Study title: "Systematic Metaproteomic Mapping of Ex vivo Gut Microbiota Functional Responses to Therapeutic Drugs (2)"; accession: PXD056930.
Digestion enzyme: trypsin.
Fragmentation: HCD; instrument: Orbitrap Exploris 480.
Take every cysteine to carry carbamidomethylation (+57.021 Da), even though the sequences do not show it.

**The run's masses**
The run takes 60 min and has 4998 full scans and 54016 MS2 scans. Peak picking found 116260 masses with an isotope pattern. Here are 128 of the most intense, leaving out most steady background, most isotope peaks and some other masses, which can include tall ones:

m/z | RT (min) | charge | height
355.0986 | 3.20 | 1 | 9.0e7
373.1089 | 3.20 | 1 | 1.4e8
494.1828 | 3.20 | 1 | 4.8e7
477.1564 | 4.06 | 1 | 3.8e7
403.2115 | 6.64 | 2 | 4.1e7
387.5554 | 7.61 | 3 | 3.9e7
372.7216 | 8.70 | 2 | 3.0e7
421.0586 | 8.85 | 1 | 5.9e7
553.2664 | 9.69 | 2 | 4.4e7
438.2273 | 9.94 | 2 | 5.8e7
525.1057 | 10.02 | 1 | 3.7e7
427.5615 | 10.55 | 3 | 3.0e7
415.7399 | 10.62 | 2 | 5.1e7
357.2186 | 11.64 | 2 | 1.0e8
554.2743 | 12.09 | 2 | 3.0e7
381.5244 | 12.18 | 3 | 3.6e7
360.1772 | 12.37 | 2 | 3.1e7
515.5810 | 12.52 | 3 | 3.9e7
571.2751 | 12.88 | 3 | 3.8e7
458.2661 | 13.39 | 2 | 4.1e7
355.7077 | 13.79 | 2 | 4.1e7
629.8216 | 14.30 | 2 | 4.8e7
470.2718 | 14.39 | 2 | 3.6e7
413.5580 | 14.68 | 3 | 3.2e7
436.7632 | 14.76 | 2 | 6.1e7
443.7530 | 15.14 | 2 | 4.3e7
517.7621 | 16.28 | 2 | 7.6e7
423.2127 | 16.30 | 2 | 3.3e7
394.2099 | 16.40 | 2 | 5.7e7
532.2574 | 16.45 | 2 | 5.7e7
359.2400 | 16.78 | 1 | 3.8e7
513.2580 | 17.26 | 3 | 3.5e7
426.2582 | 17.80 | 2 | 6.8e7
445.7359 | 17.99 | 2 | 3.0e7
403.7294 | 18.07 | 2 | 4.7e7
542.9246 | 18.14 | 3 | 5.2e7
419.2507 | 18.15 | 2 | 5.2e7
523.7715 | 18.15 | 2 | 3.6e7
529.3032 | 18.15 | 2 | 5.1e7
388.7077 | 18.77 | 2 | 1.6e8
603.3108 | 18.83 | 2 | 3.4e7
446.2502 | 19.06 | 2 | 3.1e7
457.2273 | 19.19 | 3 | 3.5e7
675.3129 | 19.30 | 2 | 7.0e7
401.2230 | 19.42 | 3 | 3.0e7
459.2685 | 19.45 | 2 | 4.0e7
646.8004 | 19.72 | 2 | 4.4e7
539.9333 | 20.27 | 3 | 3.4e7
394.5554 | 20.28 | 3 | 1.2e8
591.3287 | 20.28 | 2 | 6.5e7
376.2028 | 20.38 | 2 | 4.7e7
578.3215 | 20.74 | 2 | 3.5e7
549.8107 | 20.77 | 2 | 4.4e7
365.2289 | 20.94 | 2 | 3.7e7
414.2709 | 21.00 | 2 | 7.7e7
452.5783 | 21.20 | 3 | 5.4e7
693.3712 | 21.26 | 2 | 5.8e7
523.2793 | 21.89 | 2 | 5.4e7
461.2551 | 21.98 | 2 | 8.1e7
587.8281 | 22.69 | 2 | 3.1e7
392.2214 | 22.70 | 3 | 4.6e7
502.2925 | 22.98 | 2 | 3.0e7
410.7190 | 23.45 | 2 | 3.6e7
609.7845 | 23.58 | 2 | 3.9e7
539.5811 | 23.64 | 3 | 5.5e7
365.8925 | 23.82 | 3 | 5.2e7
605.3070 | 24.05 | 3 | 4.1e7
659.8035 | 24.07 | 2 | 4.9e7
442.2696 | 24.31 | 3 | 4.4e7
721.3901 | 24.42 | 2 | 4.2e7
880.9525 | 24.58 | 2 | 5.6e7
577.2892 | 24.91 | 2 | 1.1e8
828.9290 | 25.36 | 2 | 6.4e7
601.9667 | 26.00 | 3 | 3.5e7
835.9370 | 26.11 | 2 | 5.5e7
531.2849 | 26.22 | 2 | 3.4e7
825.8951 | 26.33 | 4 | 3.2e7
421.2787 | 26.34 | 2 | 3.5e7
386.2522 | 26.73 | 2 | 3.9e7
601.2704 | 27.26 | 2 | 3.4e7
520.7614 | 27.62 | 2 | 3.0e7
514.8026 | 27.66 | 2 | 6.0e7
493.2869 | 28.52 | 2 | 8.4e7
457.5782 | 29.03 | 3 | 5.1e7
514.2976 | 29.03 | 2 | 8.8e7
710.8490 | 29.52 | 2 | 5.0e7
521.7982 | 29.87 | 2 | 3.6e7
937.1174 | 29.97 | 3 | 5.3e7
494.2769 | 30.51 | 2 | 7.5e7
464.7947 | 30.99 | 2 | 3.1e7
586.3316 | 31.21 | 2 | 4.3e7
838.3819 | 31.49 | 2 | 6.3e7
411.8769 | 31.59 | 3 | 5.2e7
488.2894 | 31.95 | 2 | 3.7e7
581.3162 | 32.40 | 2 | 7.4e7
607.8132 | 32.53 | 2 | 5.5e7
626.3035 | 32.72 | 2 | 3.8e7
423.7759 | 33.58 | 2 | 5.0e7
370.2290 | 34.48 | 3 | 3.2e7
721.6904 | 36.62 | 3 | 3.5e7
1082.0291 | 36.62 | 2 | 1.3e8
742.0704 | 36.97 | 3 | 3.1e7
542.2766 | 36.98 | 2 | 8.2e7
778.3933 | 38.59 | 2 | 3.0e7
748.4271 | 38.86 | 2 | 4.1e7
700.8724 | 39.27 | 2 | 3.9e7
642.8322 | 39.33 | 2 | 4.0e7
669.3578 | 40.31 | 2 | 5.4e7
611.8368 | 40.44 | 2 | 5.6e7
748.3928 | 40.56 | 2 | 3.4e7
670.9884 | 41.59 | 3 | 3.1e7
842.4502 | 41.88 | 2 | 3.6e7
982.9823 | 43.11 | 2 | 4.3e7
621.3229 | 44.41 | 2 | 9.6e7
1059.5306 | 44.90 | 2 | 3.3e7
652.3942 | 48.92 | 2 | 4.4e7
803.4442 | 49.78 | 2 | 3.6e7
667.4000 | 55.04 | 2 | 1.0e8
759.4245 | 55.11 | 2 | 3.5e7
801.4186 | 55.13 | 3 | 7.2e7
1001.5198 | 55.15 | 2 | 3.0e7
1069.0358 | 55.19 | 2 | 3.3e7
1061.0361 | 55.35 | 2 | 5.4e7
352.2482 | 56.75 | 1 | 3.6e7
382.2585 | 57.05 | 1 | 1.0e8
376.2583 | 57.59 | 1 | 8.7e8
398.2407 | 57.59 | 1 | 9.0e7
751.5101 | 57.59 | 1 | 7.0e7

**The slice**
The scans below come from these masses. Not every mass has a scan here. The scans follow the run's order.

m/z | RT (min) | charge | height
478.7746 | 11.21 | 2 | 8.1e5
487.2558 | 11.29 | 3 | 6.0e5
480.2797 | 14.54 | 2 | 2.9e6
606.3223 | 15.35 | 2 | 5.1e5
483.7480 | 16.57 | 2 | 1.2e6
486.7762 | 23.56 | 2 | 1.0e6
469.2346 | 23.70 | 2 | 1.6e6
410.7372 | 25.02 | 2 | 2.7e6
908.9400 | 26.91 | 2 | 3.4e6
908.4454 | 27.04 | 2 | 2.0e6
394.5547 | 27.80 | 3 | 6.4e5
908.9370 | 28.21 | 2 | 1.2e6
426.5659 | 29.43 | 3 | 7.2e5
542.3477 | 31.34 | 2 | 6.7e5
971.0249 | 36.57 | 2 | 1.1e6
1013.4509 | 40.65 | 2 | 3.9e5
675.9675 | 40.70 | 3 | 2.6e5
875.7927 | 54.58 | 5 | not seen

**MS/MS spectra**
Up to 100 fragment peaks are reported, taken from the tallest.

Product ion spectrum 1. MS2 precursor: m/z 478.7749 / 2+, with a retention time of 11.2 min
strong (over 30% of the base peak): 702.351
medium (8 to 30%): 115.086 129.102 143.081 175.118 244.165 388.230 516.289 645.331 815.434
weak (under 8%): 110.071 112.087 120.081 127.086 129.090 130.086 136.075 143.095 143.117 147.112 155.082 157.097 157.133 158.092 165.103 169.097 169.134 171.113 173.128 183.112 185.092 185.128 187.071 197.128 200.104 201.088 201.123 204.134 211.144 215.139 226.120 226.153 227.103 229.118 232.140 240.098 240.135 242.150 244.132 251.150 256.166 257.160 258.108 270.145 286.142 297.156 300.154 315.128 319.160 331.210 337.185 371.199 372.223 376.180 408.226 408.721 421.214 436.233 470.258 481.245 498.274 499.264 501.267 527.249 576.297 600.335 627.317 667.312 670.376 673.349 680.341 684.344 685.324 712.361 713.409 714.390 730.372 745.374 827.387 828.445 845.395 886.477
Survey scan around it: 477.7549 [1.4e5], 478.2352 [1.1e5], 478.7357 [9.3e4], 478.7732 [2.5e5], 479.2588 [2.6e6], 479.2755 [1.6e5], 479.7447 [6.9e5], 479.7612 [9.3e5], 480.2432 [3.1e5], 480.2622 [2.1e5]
Sequence: KDLVEGAPK - 90%
Ion assignments:
* 129.10 = y_1-H2O
* 244.17 = y_2
* 147.11 = y_1
* 828.45 = y_8
* 713.41 = y_7
* 130.09 = y_1-NH3
* 226.15 = y_2-H2O
* 227.10 = b_2-NH3
* 600.34 = y_6
* 501.27 = y_5
* 226.12 = b_2-H2O
* 372.22 = y_4
* 470.26 = precursor-NH3++
* 244.13 = b_2

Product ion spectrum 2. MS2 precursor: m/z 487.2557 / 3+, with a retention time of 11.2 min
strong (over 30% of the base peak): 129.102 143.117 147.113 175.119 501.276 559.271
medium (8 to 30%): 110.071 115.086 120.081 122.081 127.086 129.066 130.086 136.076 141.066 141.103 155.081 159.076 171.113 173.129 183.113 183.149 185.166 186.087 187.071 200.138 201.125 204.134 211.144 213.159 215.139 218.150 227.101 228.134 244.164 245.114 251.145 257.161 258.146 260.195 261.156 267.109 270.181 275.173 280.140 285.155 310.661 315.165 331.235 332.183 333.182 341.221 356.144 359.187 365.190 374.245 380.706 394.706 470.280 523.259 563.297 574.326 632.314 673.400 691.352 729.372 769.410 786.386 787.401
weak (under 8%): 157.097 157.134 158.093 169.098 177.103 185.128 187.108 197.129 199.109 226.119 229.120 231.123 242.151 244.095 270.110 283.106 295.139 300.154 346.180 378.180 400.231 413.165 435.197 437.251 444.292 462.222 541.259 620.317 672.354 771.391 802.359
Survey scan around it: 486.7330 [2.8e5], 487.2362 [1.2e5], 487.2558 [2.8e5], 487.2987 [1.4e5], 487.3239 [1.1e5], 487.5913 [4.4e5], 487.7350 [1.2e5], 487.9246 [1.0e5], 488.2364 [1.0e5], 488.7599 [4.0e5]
Sequence: GAKHEPAPIPEEGK - 99%
Ion assignments:
* 559.27 = y_5
* 129.10 = y_1-H2O
* 147.11 = y_1
* 394.71 = b_8++
* 691.35 = b_7
* 110.07 = immonium H
* 120.08 = b_3-H2O++
* 523.26 = b_5
* 356.14 = PEE internal
* 310.66 = b_6++
* 130.09 = y_1-NH3
* 315.17 = y_3-H2O
* 204.13 = y_2
* 769.41 = y_7
* 129.07 = b_2
* 280.14 = y_5++
* 257.16 = b_3
* 346.18 = b_7++
* 620.32 = b_6
* 672.35 = y_6
* 187.11 = y_2-NH3
* 541.26 = y_5-H2O
* 413.17 = PEEG internal
* 462.22 = y_4
* 435.20 = HEPA internal

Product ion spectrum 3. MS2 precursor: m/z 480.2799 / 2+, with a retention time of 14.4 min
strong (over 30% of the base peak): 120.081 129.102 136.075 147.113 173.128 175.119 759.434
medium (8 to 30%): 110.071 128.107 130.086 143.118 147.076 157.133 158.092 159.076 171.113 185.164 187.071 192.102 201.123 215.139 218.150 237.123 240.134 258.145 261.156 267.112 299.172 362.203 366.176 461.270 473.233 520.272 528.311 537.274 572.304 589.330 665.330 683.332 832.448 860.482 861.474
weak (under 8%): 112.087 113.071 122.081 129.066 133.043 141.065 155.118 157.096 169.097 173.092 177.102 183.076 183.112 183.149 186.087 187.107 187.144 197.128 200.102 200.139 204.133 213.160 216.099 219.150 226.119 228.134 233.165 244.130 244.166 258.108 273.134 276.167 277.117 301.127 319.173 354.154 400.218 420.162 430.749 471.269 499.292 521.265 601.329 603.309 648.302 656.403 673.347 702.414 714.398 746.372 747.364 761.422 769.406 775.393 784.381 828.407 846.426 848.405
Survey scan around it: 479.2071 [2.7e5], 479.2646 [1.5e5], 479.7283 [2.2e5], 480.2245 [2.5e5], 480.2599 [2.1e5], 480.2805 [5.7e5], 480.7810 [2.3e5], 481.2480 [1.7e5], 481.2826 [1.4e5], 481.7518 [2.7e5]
Sequence: VTGIQVTNK - 99%
Ion assignments:
* 129.10 = y_1-H2O
* 173.13 = a_2
* 147.11 = y_1
* 759.43 = y_7
* 201.12 = b_2
* 130.09 = y_1-NH3
* 860.48 = y_8
* 572.30 = y_5-NH3
* 362.20 = y_3
* 240.13 = b_3-H2O
* 299.17 = GIQ internal
* 589.33 = y_5
* 261.16 = y_2
* 461.27 = y_4
* 258.15 = b_3
* 183.11 = b_2-H2O
* 702.41 = y_6
* 499.29 = b_5
* 400.22 = TGIQ internal
* 430.75 = y_8++
* 244.13 = y_2-NH3
* 471.27 = precursor-H2O++

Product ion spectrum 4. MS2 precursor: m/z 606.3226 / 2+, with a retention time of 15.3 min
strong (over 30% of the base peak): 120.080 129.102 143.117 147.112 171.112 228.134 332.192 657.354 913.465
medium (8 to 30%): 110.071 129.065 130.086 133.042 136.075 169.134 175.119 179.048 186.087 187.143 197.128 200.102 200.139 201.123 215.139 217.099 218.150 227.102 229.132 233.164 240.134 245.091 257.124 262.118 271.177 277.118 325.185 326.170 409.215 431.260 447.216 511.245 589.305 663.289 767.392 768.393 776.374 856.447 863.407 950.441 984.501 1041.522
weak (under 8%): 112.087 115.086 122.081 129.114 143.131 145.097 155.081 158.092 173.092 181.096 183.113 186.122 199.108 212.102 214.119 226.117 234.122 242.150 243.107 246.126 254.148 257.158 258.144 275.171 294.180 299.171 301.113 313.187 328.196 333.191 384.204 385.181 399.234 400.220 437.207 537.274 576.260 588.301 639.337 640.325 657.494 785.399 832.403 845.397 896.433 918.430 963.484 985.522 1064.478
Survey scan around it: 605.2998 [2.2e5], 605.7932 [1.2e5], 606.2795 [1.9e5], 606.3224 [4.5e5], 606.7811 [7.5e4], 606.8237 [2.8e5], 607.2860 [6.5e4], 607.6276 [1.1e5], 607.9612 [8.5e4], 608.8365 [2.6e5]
Sequence: GLGAGAQPEVGQK - 99%
Ion assignments:
* 657.35 = y_6
* 143.12 = a_2
* 129.10 = y_1-H2O
* 228.13 = b_3
* 332.19 = y_3
* 913.47 = y_9
* 147.11 = y_1
* 171.11 = b_2
* 1041.52 = y_11
* 768.39 = y_7-NH3
* 431.26 = y_4
* 186.09 = GQ internal
* 129.07 = GA internal
* 130.09 = y_1-NH3
* 257.12 = GAQ internal
* 271.18 = a_4
* 856.45 = y_8
* 326.17 = PEV internal
* 409.22 = b_6-H2O
* 227.10 = PE internal
* 200.14 = a_3
* 984.50 = y_10
* 200.10 = AQ internal
* 275.17 = y_2
* 258.14 = y_2-NH3
* 226.12 = QP internal
* 299.17 = b_4
* 257.16 = y_2-H2O
* 242.15 = LGA internal
* 158.09 = GQ-CO internal
* 199.11 = PE-CO internal
* 384.20 = y_7-H2O++
* 537.27 = b_7-H2O
* 640.33 = y_6-NH3

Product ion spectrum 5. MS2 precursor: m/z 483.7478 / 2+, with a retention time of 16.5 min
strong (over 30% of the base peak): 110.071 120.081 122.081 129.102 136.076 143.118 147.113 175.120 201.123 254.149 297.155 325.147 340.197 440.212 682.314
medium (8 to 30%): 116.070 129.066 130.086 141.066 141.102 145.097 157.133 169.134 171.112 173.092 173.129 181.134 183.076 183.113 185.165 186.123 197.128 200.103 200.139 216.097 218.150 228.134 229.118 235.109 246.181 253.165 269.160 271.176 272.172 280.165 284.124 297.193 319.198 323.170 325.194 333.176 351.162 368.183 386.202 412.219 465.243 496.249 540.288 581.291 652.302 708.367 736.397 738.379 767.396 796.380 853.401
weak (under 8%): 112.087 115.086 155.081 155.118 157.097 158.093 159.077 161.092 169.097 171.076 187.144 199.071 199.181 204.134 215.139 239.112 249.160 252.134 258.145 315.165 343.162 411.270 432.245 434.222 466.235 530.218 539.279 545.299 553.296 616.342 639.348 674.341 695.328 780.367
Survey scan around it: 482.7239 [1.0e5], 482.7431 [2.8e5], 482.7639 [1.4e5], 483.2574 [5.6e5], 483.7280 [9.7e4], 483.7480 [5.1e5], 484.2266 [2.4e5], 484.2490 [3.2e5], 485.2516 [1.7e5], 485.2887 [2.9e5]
Sequence: AVTNFTDAK - 99%
Ion assignments:
* 129.10 = y_1-H2O
* 143.12 = a_2
* 201.12 = y_2-NH3
* 147.11 = y_1
* 120.08 = immonium F
* 254.15 = b_3-H2O
* 130.09 = y_1-NH3
* 171.11 = b_2
* 218.15 = y_2
* 796.38 = y_7
* 386.20 = b_4
* 200.14 = y_2-H2O
* 581.29 = y_5
* 333.18 = y_3
* 315.17 = y_3-H2O
* 434.22 = y_4
* 695.33 = y_6

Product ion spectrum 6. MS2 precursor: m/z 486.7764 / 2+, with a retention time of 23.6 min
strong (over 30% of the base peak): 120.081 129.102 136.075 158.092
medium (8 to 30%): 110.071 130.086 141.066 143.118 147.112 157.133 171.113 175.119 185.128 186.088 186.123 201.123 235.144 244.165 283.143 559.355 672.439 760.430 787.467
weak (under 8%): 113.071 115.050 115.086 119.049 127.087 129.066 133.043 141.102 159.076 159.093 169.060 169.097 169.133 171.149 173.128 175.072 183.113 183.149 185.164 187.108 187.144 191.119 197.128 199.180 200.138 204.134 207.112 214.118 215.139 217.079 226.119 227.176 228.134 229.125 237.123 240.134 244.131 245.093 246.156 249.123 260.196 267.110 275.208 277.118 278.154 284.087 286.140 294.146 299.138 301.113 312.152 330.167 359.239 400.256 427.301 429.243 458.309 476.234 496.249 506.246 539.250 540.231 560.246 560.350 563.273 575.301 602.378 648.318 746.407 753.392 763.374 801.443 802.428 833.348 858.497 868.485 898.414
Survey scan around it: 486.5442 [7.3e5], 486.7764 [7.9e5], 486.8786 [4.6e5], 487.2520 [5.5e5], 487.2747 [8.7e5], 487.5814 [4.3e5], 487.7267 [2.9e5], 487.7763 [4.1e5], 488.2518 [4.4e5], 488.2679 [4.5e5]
Sequence: NADLTVIAR - 99%
Ion assignments:
* 158.09 = a_2
* 186.09 = b_2
* 175.12 = y_1
* 787.47 = y_7
* 559.36 = y_5
* 672.44 = y_6
* 169.06 = b_2-NH3
* 458.31 = y_4
* 301.11 = b_3
* 284.09 = b_3-NH3
* 359.24 = y_3
* 159.09 = a_2 isotope
* 858.50 = y_8
* 246.16 = y_2

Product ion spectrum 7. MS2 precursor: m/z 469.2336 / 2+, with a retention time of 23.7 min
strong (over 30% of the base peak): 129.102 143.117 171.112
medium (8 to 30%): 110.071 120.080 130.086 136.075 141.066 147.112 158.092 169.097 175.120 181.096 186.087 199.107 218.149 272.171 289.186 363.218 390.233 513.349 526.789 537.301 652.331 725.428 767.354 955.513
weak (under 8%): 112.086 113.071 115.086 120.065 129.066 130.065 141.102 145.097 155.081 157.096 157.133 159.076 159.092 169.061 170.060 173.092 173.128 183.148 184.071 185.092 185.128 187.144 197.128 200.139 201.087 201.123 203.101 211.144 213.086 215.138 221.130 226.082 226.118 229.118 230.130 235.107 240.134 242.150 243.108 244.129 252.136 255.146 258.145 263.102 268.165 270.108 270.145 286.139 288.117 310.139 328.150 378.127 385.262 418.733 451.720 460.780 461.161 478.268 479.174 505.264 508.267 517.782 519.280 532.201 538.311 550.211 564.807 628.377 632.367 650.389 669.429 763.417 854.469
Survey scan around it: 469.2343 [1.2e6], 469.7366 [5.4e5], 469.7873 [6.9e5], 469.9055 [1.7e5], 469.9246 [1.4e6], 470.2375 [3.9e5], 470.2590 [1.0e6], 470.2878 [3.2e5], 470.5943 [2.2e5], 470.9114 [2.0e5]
Sequence: GLDFDTAAK - 99%
Ion assignments:
* 143.12 = a_2
* 129.10 = y_1-H2O
* 171.11 = b_2
* 120.08 = immonium F
* 767.35 = y_7
* 147.11 = y_1
* 130.09 = y_1-NH3
* 218.15 = y_2
* 652.33 = y_6
* 289.19 = y_3
* 390.23 = y_4
* 505.26 = y_5
* 286.14 = b_3
* 201.12 = y_2-NH3
* 479.17 = DFDT internal
* 200.14 = y_2-H2O
* 378.13 = DFD internal
* 244.13 = y_5-H2O++
* 288.12 = DTA internal
* 270.11 = DTA-H2O internal
* 258.15 = a_3

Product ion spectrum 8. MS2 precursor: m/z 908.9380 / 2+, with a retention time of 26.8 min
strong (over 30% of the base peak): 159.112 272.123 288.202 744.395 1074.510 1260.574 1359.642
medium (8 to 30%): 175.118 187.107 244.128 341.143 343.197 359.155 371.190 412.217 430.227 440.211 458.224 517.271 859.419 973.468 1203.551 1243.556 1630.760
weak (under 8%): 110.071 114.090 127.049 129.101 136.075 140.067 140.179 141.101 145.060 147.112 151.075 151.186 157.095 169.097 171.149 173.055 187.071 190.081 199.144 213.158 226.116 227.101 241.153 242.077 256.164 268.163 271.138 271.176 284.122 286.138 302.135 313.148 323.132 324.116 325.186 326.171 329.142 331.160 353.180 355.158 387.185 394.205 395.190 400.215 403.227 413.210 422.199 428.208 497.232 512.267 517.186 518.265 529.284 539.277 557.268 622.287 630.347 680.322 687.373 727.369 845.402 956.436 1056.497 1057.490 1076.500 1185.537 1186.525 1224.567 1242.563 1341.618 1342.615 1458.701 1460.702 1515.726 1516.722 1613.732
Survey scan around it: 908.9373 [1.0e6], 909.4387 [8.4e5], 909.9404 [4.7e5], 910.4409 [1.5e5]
Sequence: SVN(deam)GVVGETNDGGINDIR - 99%
Ion assignments:
* 1260.57 = y_12
* 288.20 = y_2
* 1359.64 = y_13
* 272.12 = VN(deam)G internal
* 744.40 = y_7
* 159.11 = a_2
* 1074.51 = y_10
* 341.14 = b_4-H2O
* 440.21 = b_5-H2O
* 973.47 = y_9
* 175.12 = y_1
* 187.11 = b_2
* 1203.55 = y_11
* 859.42 = y_8
* 430.23 = a_5
* 371.19 = VN(deam)GV internal
* 1630.76 = y_16
* 1243.56 = y_12-NH3
* 517.27 = y_4
* 359.16 = b_4
* 458.22 = b_5
* 1242.56 = y_12-H2O
* 129.10 = GV-CO internal
* 403.23 = y_3
* 1458.70 = y_14
* 539.28 = b_6-H2O
* 157.10 = GV internal
* 1342.62 = y_13-NH3
* 145.06 = N(deam)G-CO internal
* 687.37 = y_6
* 173.06 = N(deam)G internal
* 680.32 = y_13++
* 286.14 = VGE internal
* 1516.72 = y_15 isotope
* 171.15 = VV-CO internal
* 199.14 = VV internal
* 1515.73 = y_15
* 169.10 = b_2-H2O
* 630.35 = y_5
* 1057.49 = y_10-NH3
* 1186.53 = y_11-NH3
* 1341.62 = y_13-H2O
* 1185.54 = y_11-H2O
* 1056.50 = y_10-H2O
* 256.16 = GVV internal
* 956.44 = y_9-NH3
* 331.16 = a_4
* 1613.73 = y_16-NH3
* 187.07 = GE internal
* 302.14 = b_3
* 727.37 = y_7-NH3
* 284.12 = b_3-H2O
* 387.19 = VGET internal
* 271.18 = y_2-NH3

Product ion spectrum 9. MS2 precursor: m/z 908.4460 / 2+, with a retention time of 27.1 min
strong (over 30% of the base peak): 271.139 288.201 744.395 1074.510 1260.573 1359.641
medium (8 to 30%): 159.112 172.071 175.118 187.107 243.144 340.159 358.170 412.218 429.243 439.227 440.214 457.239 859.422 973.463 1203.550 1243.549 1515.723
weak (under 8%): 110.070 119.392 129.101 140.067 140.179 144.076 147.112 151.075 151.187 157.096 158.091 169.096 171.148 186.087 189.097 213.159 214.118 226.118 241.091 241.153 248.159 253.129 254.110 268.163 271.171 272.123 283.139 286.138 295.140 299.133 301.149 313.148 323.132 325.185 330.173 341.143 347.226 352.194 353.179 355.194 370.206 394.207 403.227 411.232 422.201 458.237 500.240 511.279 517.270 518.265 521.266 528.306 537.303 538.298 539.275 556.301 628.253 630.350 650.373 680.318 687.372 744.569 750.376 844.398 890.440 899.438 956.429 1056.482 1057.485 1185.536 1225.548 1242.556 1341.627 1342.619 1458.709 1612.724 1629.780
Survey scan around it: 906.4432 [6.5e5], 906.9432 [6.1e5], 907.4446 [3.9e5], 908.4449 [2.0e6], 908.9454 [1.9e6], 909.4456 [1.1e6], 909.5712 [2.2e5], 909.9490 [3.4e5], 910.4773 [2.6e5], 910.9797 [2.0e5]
Against scan 8, this peptide measures about 0.98 Da lighter. Recurring here: scan 8's y_9, y_10, y_11, y_12, y_13, y_13++, y_14 and y_15. Moved by the same mass: scan 8's b_3 to 301.15, b_4 to 358.17, b_5 to 457.24, y_16 to 1629.78.
Sequence: SVNGVVGETNDGGINDIR - 99%
Ion assignments:
* 1260.57 = y_12
* 1359.64 = y_13
* 288.20 = y_2
* 744.40 = y_7
* 1074.51 = y_10
* 271.14 = VNG internal
* 358.17 = b_4
* 159.11 = a_2
* 172.07 = NG internal
* 340.16 = b_4-H2O
* 439.23 = b_5-H2O
* 429.24 = a_5
* 187.11 = b_2
* 973.46 = y_9
* 1203.55 = y_11
* 175.12 = y_1
* 457.24 = b_5
* 440.21 = b_5-NH3
* 1243.55 = y_12-NH3
* 859.42 = y_8
* 1515.72 = y_15
* 517.27 = y_4
* 301.15 = b_3
* 1242.56 = y_12-H2O
* 341.14 = b_4-NH3
* 1342.62 = y_13-NH3
* 1458.71 = y_14
* 129.10 = GV-CO internal
* 370.21 = VNGV internal
* 403.23 = y_3
* 1341.63 = y_13-H2O
* 687.37 = y_6
* 1629.78 = y_16
* 538.30 = b_6-H2O
* 214.12 = VN internal
* 1057.49 = y_10-NH3
* 1185.54 = y_11-H2O
* 157.10 = GV internal
* 283.14 = b_3-H2O
* 680.32 = y_13++
* 956.43 = y_9-NH3
* 630.35 = y_5
* 330.17 = a_4
* 556.30 = b_6
* 286.14 = VGE internal
* 539.28 = b_6-NH3
* 899.44 = precursor-H2O++
* 271.17 = y_2-NH3
* 144.08 = NG-CO internal
* 169.10 = b_2-H2O
* 500.24 = y_4-NH3
* 158.09 = y_1-NH3

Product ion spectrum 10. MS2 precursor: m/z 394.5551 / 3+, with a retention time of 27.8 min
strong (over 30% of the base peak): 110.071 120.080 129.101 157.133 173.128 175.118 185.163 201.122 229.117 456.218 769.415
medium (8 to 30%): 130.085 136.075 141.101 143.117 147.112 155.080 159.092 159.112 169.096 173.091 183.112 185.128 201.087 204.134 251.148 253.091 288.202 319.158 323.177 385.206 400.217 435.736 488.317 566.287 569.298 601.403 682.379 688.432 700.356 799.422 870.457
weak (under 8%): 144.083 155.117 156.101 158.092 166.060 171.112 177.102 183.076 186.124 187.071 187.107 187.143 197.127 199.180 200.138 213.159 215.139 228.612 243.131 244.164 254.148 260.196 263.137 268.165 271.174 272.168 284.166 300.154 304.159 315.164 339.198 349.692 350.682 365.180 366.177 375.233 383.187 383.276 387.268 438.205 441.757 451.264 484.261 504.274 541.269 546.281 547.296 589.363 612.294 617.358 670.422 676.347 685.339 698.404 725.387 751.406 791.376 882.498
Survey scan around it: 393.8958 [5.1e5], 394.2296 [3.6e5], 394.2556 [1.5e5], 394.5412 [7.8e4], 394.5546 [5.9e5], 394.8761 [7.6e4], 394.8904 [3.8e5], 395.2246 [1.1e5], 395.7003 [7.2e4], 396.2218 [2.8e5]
Sequence: VEALSLIHDGK - 99%
Ion assignments:
* 201.12 = a_2
* 129.10 = y_1-H2O
* 110.07 = immonium H
* 769.42 = y_7
* 456.22 = y_4
* 229.12 = b_2
* 147.11 = y_1
* 569.30 = y_5
* 130.09 = y_1-NH3
* 204.13 = y_2
* 319.16 = y_3
* 385.21 = y_7++
* 682.38 = y_6
* 366.18 = IHD internal
* 438.21 = y_4-H2O
* 187.11 = y_2-NH3
* 300.15 = b_3
* 451.26 = SLIH internal
* 882.50 = y_8
* 186.12 = y_2-H2O
* 751.41 = y_7-H2O
* 441.76 = y_8++
* 228.61 = y_4++

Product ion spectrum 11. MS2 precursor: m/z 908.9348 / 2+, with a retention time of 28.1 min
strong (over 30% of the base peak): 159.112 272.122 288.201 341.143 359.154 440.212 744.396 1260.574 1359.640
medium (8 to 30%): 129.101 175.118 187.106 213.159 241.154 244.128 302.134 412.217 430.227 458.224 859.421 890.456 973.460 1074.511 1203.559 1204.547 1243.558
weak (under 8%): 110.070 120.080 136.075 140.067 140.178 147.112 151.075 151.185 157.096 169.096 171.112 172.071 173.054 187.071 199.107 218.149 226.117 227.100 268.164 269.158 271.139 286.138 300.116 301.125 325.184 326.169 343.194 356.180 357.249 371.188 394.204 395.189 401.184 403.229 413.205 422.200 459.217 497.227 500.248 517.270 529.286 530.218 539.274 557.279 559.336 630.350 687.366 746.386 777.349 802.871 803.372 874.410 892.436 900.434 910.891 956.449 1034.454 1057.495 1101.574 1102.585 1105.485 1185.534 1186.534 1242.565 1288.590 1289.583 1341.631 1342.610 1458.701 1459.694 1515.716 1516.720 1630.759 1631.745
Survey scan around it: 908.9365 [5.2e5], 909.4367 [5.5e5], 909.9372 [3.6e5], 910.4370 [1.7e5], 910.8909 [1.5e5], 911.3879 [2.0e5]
Same precursor as scan 8. The peaks in common include that scan's y_9, y_10, y_11, y_12, y_13, y_14, y_15 and y_16.
Sequence: SVN(deam)GVVGETNDGGINDIR - 99%
Ion assignments:
* 1260.57 = y_12
* 288.20 = y_2
* 1359.64 = y_13
* 159.11 = a_2
* 744.40 = y_7
* 341.14 = b_4-H2O
* 272.12 = VN(deam)G internal
* 359.15 = b_4
* 440.21 = b_5-H2O
* 430.23 = a_5
* 1074.51 = y_10
* 187.11 = b_2
* 175.12 = y_1
* 458.22 = b_5
* 973.46 = y_9
* 129.10 = GV-CO internal
* 1203.56 = y_11
* 1243.56 = y_12-NH3
* 859.42 = y_8
* 302.13 = b_3
* 371.19 = VN(deam)GV internal
* 1242.57 = y_12-H2O
* 403.23 = y_3
* 157.10 = GV internal
* 1342.61 = y_13-NH3
* 517.27 = y_4
* 169.10 = b_2-H2O
* 1459.69 = y_14 isotope
* 1516.72 = y_15 isotope
* 1341.63 = y_13-H2O
* 539.27 = b_6-H2O
* 1515.72 = y_15
* 1630.76 = y_16
* 1057.50 = y_10-NH3
* 1458.70 = y_14
* 286.14 = VGE internal
* 173.05 = N(deam)G internal
* 1186.53 = y_11-NH3
* 171.11 = GI internal
* 500.25 = y_4-NH3
* 1185.53 = y_11-H2O
* 630.35 = y_5
* 187.07 = GE internal

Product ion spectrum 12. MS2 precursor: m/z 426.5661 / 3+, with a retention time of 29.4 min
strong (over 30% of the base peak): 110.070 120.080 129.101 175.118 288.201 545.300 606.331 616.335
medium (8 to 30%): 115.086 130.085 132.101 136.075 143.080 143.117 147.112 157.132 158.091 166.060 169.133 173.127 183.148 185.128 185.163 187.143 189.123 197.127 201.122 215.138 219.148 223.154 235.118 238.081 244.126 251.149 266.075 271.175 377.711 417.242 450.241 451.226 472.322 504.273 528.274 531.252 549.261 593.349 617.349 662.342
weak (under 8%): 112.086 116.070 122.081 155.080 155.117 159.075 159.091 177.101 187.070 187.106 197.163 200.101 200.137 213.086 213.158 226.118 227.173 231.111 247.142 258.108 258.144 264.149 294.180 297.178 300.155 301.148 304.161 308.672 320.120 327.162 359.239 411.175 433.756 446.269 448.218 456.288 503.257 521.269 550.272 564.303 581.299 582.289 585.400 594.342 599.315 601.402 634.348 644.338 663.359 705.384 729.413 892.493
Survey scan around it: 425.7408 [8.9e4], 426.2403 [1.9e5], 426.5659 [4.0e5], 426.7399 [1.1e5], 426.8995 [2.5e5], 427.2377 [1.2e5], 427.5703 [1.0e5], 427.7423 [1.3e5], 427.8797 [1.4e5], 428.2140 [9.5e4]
Sequence: KDGFTLAQEIR - 99%
Ion assignments:
* 120.08 = immonium F
* 616.34 = y_5
* 545.30 = y_4
* 175.12 = y_1
* 288.20 = y_2
* 417.24 = y_3
* 531.25 = b_5-H2O
* 549.26 = b_5
* 662.34 = b_6
* 528.27 = y_4-NH3
* 244.13 = b_2
* 158.09 = y_1-NH3
* 271.18 = y_2-NH3
* 264.15 = y_4-H2O++
* 300.16 = y_5-NH3++
* 599.32 = y_5-NH3
* 448.22 = b_4
* 521.27 = a_5
* 226.12 = b_2-H2O
* 301.15 = b_3
* 729.41 = y_6
* 644.34 = b_6-H2O
* 112.09 = immonium R-NH3
* 308.67 = y_5++
* 634.35 = a_6
* 320.12 = DGF internal

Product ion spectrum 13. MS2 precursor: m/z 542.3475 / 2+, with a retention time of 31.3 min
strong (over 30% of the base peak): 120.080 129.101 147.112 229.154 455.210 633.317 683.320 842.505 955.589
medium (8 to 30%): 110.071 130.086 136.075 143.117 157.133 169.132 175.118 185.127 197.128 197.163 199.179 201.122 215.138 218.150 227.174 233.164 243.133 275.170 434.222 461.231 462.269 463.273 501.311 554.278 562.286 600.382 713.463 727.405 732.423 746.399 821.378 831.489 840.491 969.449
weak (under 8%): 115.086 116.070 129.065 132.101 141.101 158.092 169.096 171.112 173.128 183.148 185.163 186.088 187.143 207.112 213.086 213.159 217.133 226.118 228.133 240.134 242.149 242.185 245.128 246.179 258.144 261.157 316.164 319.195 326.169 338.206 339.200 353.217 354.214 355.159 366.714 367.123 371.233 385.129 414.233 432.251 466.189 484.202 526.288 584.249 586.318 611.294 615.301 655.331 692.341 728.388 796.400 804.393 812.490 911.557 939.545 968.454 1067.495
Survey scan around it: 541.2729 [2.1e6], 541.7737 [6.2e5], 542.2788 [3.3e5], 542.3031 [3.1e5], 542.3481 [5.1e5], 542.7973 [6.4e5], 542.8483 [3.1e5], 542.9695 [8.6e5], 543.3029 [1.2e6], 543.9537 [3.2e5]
Sequence: KLEIVGVGLR - 90%
Ion assignments:
* 842.51 = y_8
* 955.59 = y_9
* 175.12 = y_1
* 600.38 = y_6
* 713.46 = y_7
* 501.31 = y_5
* 242.19 = b_2
* 158.09 = y_1-NH3
* 353.22 = b_3-H2O

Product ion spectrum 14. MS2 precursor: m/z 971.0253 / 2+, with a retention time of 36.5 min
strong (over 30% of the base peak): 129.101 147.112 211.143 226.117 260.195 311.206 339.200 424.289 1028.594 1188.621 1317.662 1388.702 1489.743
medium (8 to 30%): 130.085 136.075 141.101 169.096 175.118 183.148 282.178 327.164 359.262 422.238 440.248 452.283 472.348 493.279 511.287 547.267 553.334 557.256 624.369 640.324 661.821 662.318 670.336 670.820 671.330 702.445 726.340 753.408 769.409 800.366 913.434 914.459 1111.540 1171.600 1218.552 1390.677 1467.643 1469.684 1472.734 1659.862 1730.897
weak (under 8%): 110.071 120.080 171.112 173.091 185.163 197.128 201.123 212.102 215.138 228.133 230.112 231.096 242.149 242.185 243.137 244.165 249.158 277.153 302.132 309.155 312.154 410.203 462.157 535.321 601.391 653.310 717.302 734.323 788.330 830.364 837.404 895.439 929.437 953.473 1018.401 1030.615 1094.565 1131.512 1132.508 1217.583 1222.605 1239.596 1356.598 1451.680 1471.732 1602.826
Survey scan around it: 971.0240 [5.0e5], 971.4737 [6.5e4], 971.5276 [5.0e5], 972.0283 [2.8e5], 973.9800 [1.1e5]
Sequence: LPAGITAECPTQTEIVLK - 99%
Ion assignments:
* 339.20 = b_4
* 1489.74 = y_13
* 1028.59 = y_9
* 424.29 = a_5
* 311.21 = a_4
* 226.12 = PAG internal
* 1188.62 = y_10
* 260.20 = y_2
* 1388.70 = y_12
* 211.14 = b_2
* 147.11 = y_1
* 1317.66 = y_11
* 129.10 = y_1-H2O
* 452.28 = b_5
* 914.46 = y_17++
* 183.15 = a_2
* 913.43 = b_9
* 359.26 = y_3
* 753.41 = b_8
* 1730.90 = y_16
* 169.10 = PA internal
* 472.35 = y_4
* 282.18 = b_3
* 130.09 = y_1-NH3
* 511.29 = PAGITA internal
* 1659.86 = y_15
* 670.34 = PTQTEI internal
* 702.45 = y_6
* 557.26 = PTQTE internal
* 440.25 = PAGIT internal
* 1469.68 = b_14
* 553.33 = b_6
* 1111.54 = b_11
* 1472.73 = y_13-NH3
* 624.37 = b_7
* 141.10 = PA-CO internal
* 327.16 = PTQ internal
* 1171.60 = y_10-NH3
* 1471.73 = y_13-H2O
* 535.32 = b_6-H2O
* 601.39 = y_5
* 1239.60 = b_12
* 215.14 = IT internal
* 1602.83 = y_14
* 895.44 = b_9-H2O
* 242.15 = AGI internal
* 231.10 = TE internal
* 212.10 = TQ-H2O internal
* 309.16 = PTQ-H2O internal
* 230.11 = TQ internal
* 1451.68 = b_14-H2O
* 171.11 = GI internal
* 173.09 = TA internal
* 197.13 = IT-H2O internal
* 302.13 = TAE internal
* 242.19 = y_2-H2O

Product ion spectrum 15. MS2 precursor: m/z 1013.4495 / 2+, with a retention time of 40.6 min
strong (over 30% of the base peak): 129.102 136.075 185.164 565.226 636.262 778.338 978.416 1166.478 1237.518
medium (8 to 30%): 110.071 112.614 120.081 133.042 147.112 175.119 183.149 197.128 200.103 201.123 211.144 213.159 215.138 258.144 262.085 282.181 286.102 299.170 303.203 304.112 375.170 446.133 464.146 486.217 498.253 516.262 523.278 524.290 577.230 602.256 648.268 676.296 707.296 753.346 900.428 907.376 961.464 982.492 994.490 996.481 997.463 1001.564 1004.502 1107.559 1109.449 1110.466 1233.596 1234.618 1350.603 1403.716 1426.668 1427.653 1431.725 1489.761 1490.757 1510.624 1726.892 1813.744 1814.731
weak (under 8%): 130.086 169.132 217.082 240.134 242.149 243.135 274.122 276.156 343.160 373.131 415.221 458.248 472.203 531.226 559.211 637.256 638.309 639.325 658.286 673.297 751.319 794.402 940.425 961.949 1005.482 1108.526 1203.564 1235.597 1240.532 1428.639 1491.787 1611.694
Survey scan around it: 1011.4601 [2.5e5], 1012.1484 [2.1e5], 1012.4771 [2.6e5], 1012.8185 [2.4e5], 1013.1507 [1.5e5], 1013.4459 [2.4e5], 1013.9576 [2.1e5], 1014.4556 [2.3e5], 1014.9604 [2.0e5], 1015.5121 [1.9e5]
Sequence: VISDTCIAGMAEAAACEEK - 99%
Ion assignments:
* 1237.52 = y_12
* 1166.48 = y_11
* 185.16 = a_2
* 978.42 = y_9
* 565.23 = y_4
* 636.26 = y_5
* 129.10 = y_1-H2O
* 778.34 = y_7
* 213.16 = b_2
* 147.11 = y_1
* 1350.60 = y_13
* 907.38 = y_8
* 707.30 = y_6
* 676.30 = b_6
* 1109.45 = y_10
* 304.11 = SDT internal
* 1510.62 = y_14
* 262.09 = TC internal
* 133.04 = immonium C(cam)
* 516.26 = b_5
* 201.12 = IS internal
* 464.15 = SDTC internal
* 1813.74 = y_17
* 258.14 = y_2-H2O
* 286.10 = SDT-H2O internal
* 282.18 = b_3-H2O
* 375.17 = TCI internal
* 498.25 = b_5-H2O
* 415.22 = b_4
* 658.29 = b_6-H2O
* 1611.69 = y_15
* 217.08 = DT internal
* 242.15 = IAG internal
* 130.09 = y_1-NH3
* 343.16 = AEAA internal
* 276.16 = y_2
* 274.12 = CI internal

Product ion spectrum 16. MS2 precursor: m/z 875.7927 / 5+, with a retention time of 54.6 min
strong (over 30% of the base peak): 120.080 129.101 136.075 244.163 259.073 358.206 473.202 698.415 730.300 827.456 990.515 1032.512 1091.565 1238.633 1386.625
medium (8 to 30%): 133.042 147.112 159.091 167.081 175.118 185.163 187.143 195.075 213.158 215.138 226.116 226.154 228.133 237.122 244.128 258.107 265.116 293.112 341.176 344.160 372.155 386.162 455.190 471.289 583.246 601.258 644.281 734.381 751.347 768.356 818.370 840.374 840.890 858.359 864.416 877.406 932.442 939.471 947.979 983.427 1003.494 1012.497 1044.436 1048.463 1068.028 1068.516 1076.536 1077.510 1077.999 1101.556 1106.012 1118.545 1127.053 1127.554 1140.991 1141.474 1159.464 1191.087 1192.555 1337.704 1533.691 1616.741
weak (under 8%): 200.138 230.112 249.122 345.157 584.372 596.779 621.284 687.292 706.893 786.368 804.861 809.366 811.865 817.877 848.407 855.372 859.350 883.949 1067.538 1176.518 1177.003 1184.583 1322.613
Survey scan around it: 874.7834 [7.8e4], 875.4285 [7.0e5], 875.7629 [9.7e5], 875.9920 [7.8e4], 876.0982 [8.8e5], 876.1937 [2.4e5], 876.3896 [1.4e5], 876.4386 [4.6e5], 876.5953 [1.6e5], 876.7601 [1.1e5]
Sequence: DSEGNPTMKPHWEISQQEADACLAATEWCPAIHEYFR - 90%
Ion assignments:
* 120.08 = immonium F
* 136.08 = immonium Y
* 1032.51 = y_8
* 159.09 = immonium W
* 840.37 = y_13++
* 1192.56 = y_9
* 751.35 = y_5
* 133.04 = immonium C(cam)
* 983.43 = b_17++
* 175.12 = y_1
* 1140.99 = b_20++
* 864.42 = y_6
* 932.44 = y_15++
* 855.37 = b_15++
* 811.87 = b_14++
* 596.78 = y_9++
* 1176.52 = b_21++
* 804.86 = y_12++

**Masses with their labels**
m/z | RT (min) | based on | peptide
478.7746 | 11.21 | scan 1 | KDLVEGAPK
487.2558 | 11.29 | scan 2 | GAKHEPAPIPEEGK
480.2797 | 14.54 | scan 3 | VTGIQVTNK
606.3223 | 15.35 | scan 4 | GLGAGAQPEVGQK
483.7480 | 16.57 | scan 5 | AVTNFTDAK
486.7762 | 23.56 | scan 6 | NADLTVIAR
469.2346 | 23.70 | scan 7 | GLDFDTAAK
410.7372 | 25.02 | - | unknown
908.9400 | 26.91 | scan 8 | SVN(deam)GVVGETNDGGINDIR
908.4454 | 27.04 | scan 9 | SVNGVVGETNDGGINDIR
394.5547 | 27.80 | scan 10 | VEALSLIHDGK
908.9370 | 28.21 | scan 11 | SVN(deam)GVVGETNDGGINDIR
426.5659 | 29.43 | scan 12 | KDGFTLAQEIR
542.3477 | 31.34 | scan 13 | KLEIVGVGLR
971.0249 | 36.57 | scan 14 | LPAGITAECPTQTEIVLK
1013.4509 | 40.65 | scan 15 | VISDTCIAGMAEAAACEEK
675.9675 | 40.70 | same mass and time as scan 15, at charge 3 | VISDTCIAGMAEAAACEEK
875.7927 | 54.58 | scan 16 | DSEGNPTMKPHWEISQQEADACLAATEWCPAIHEYFR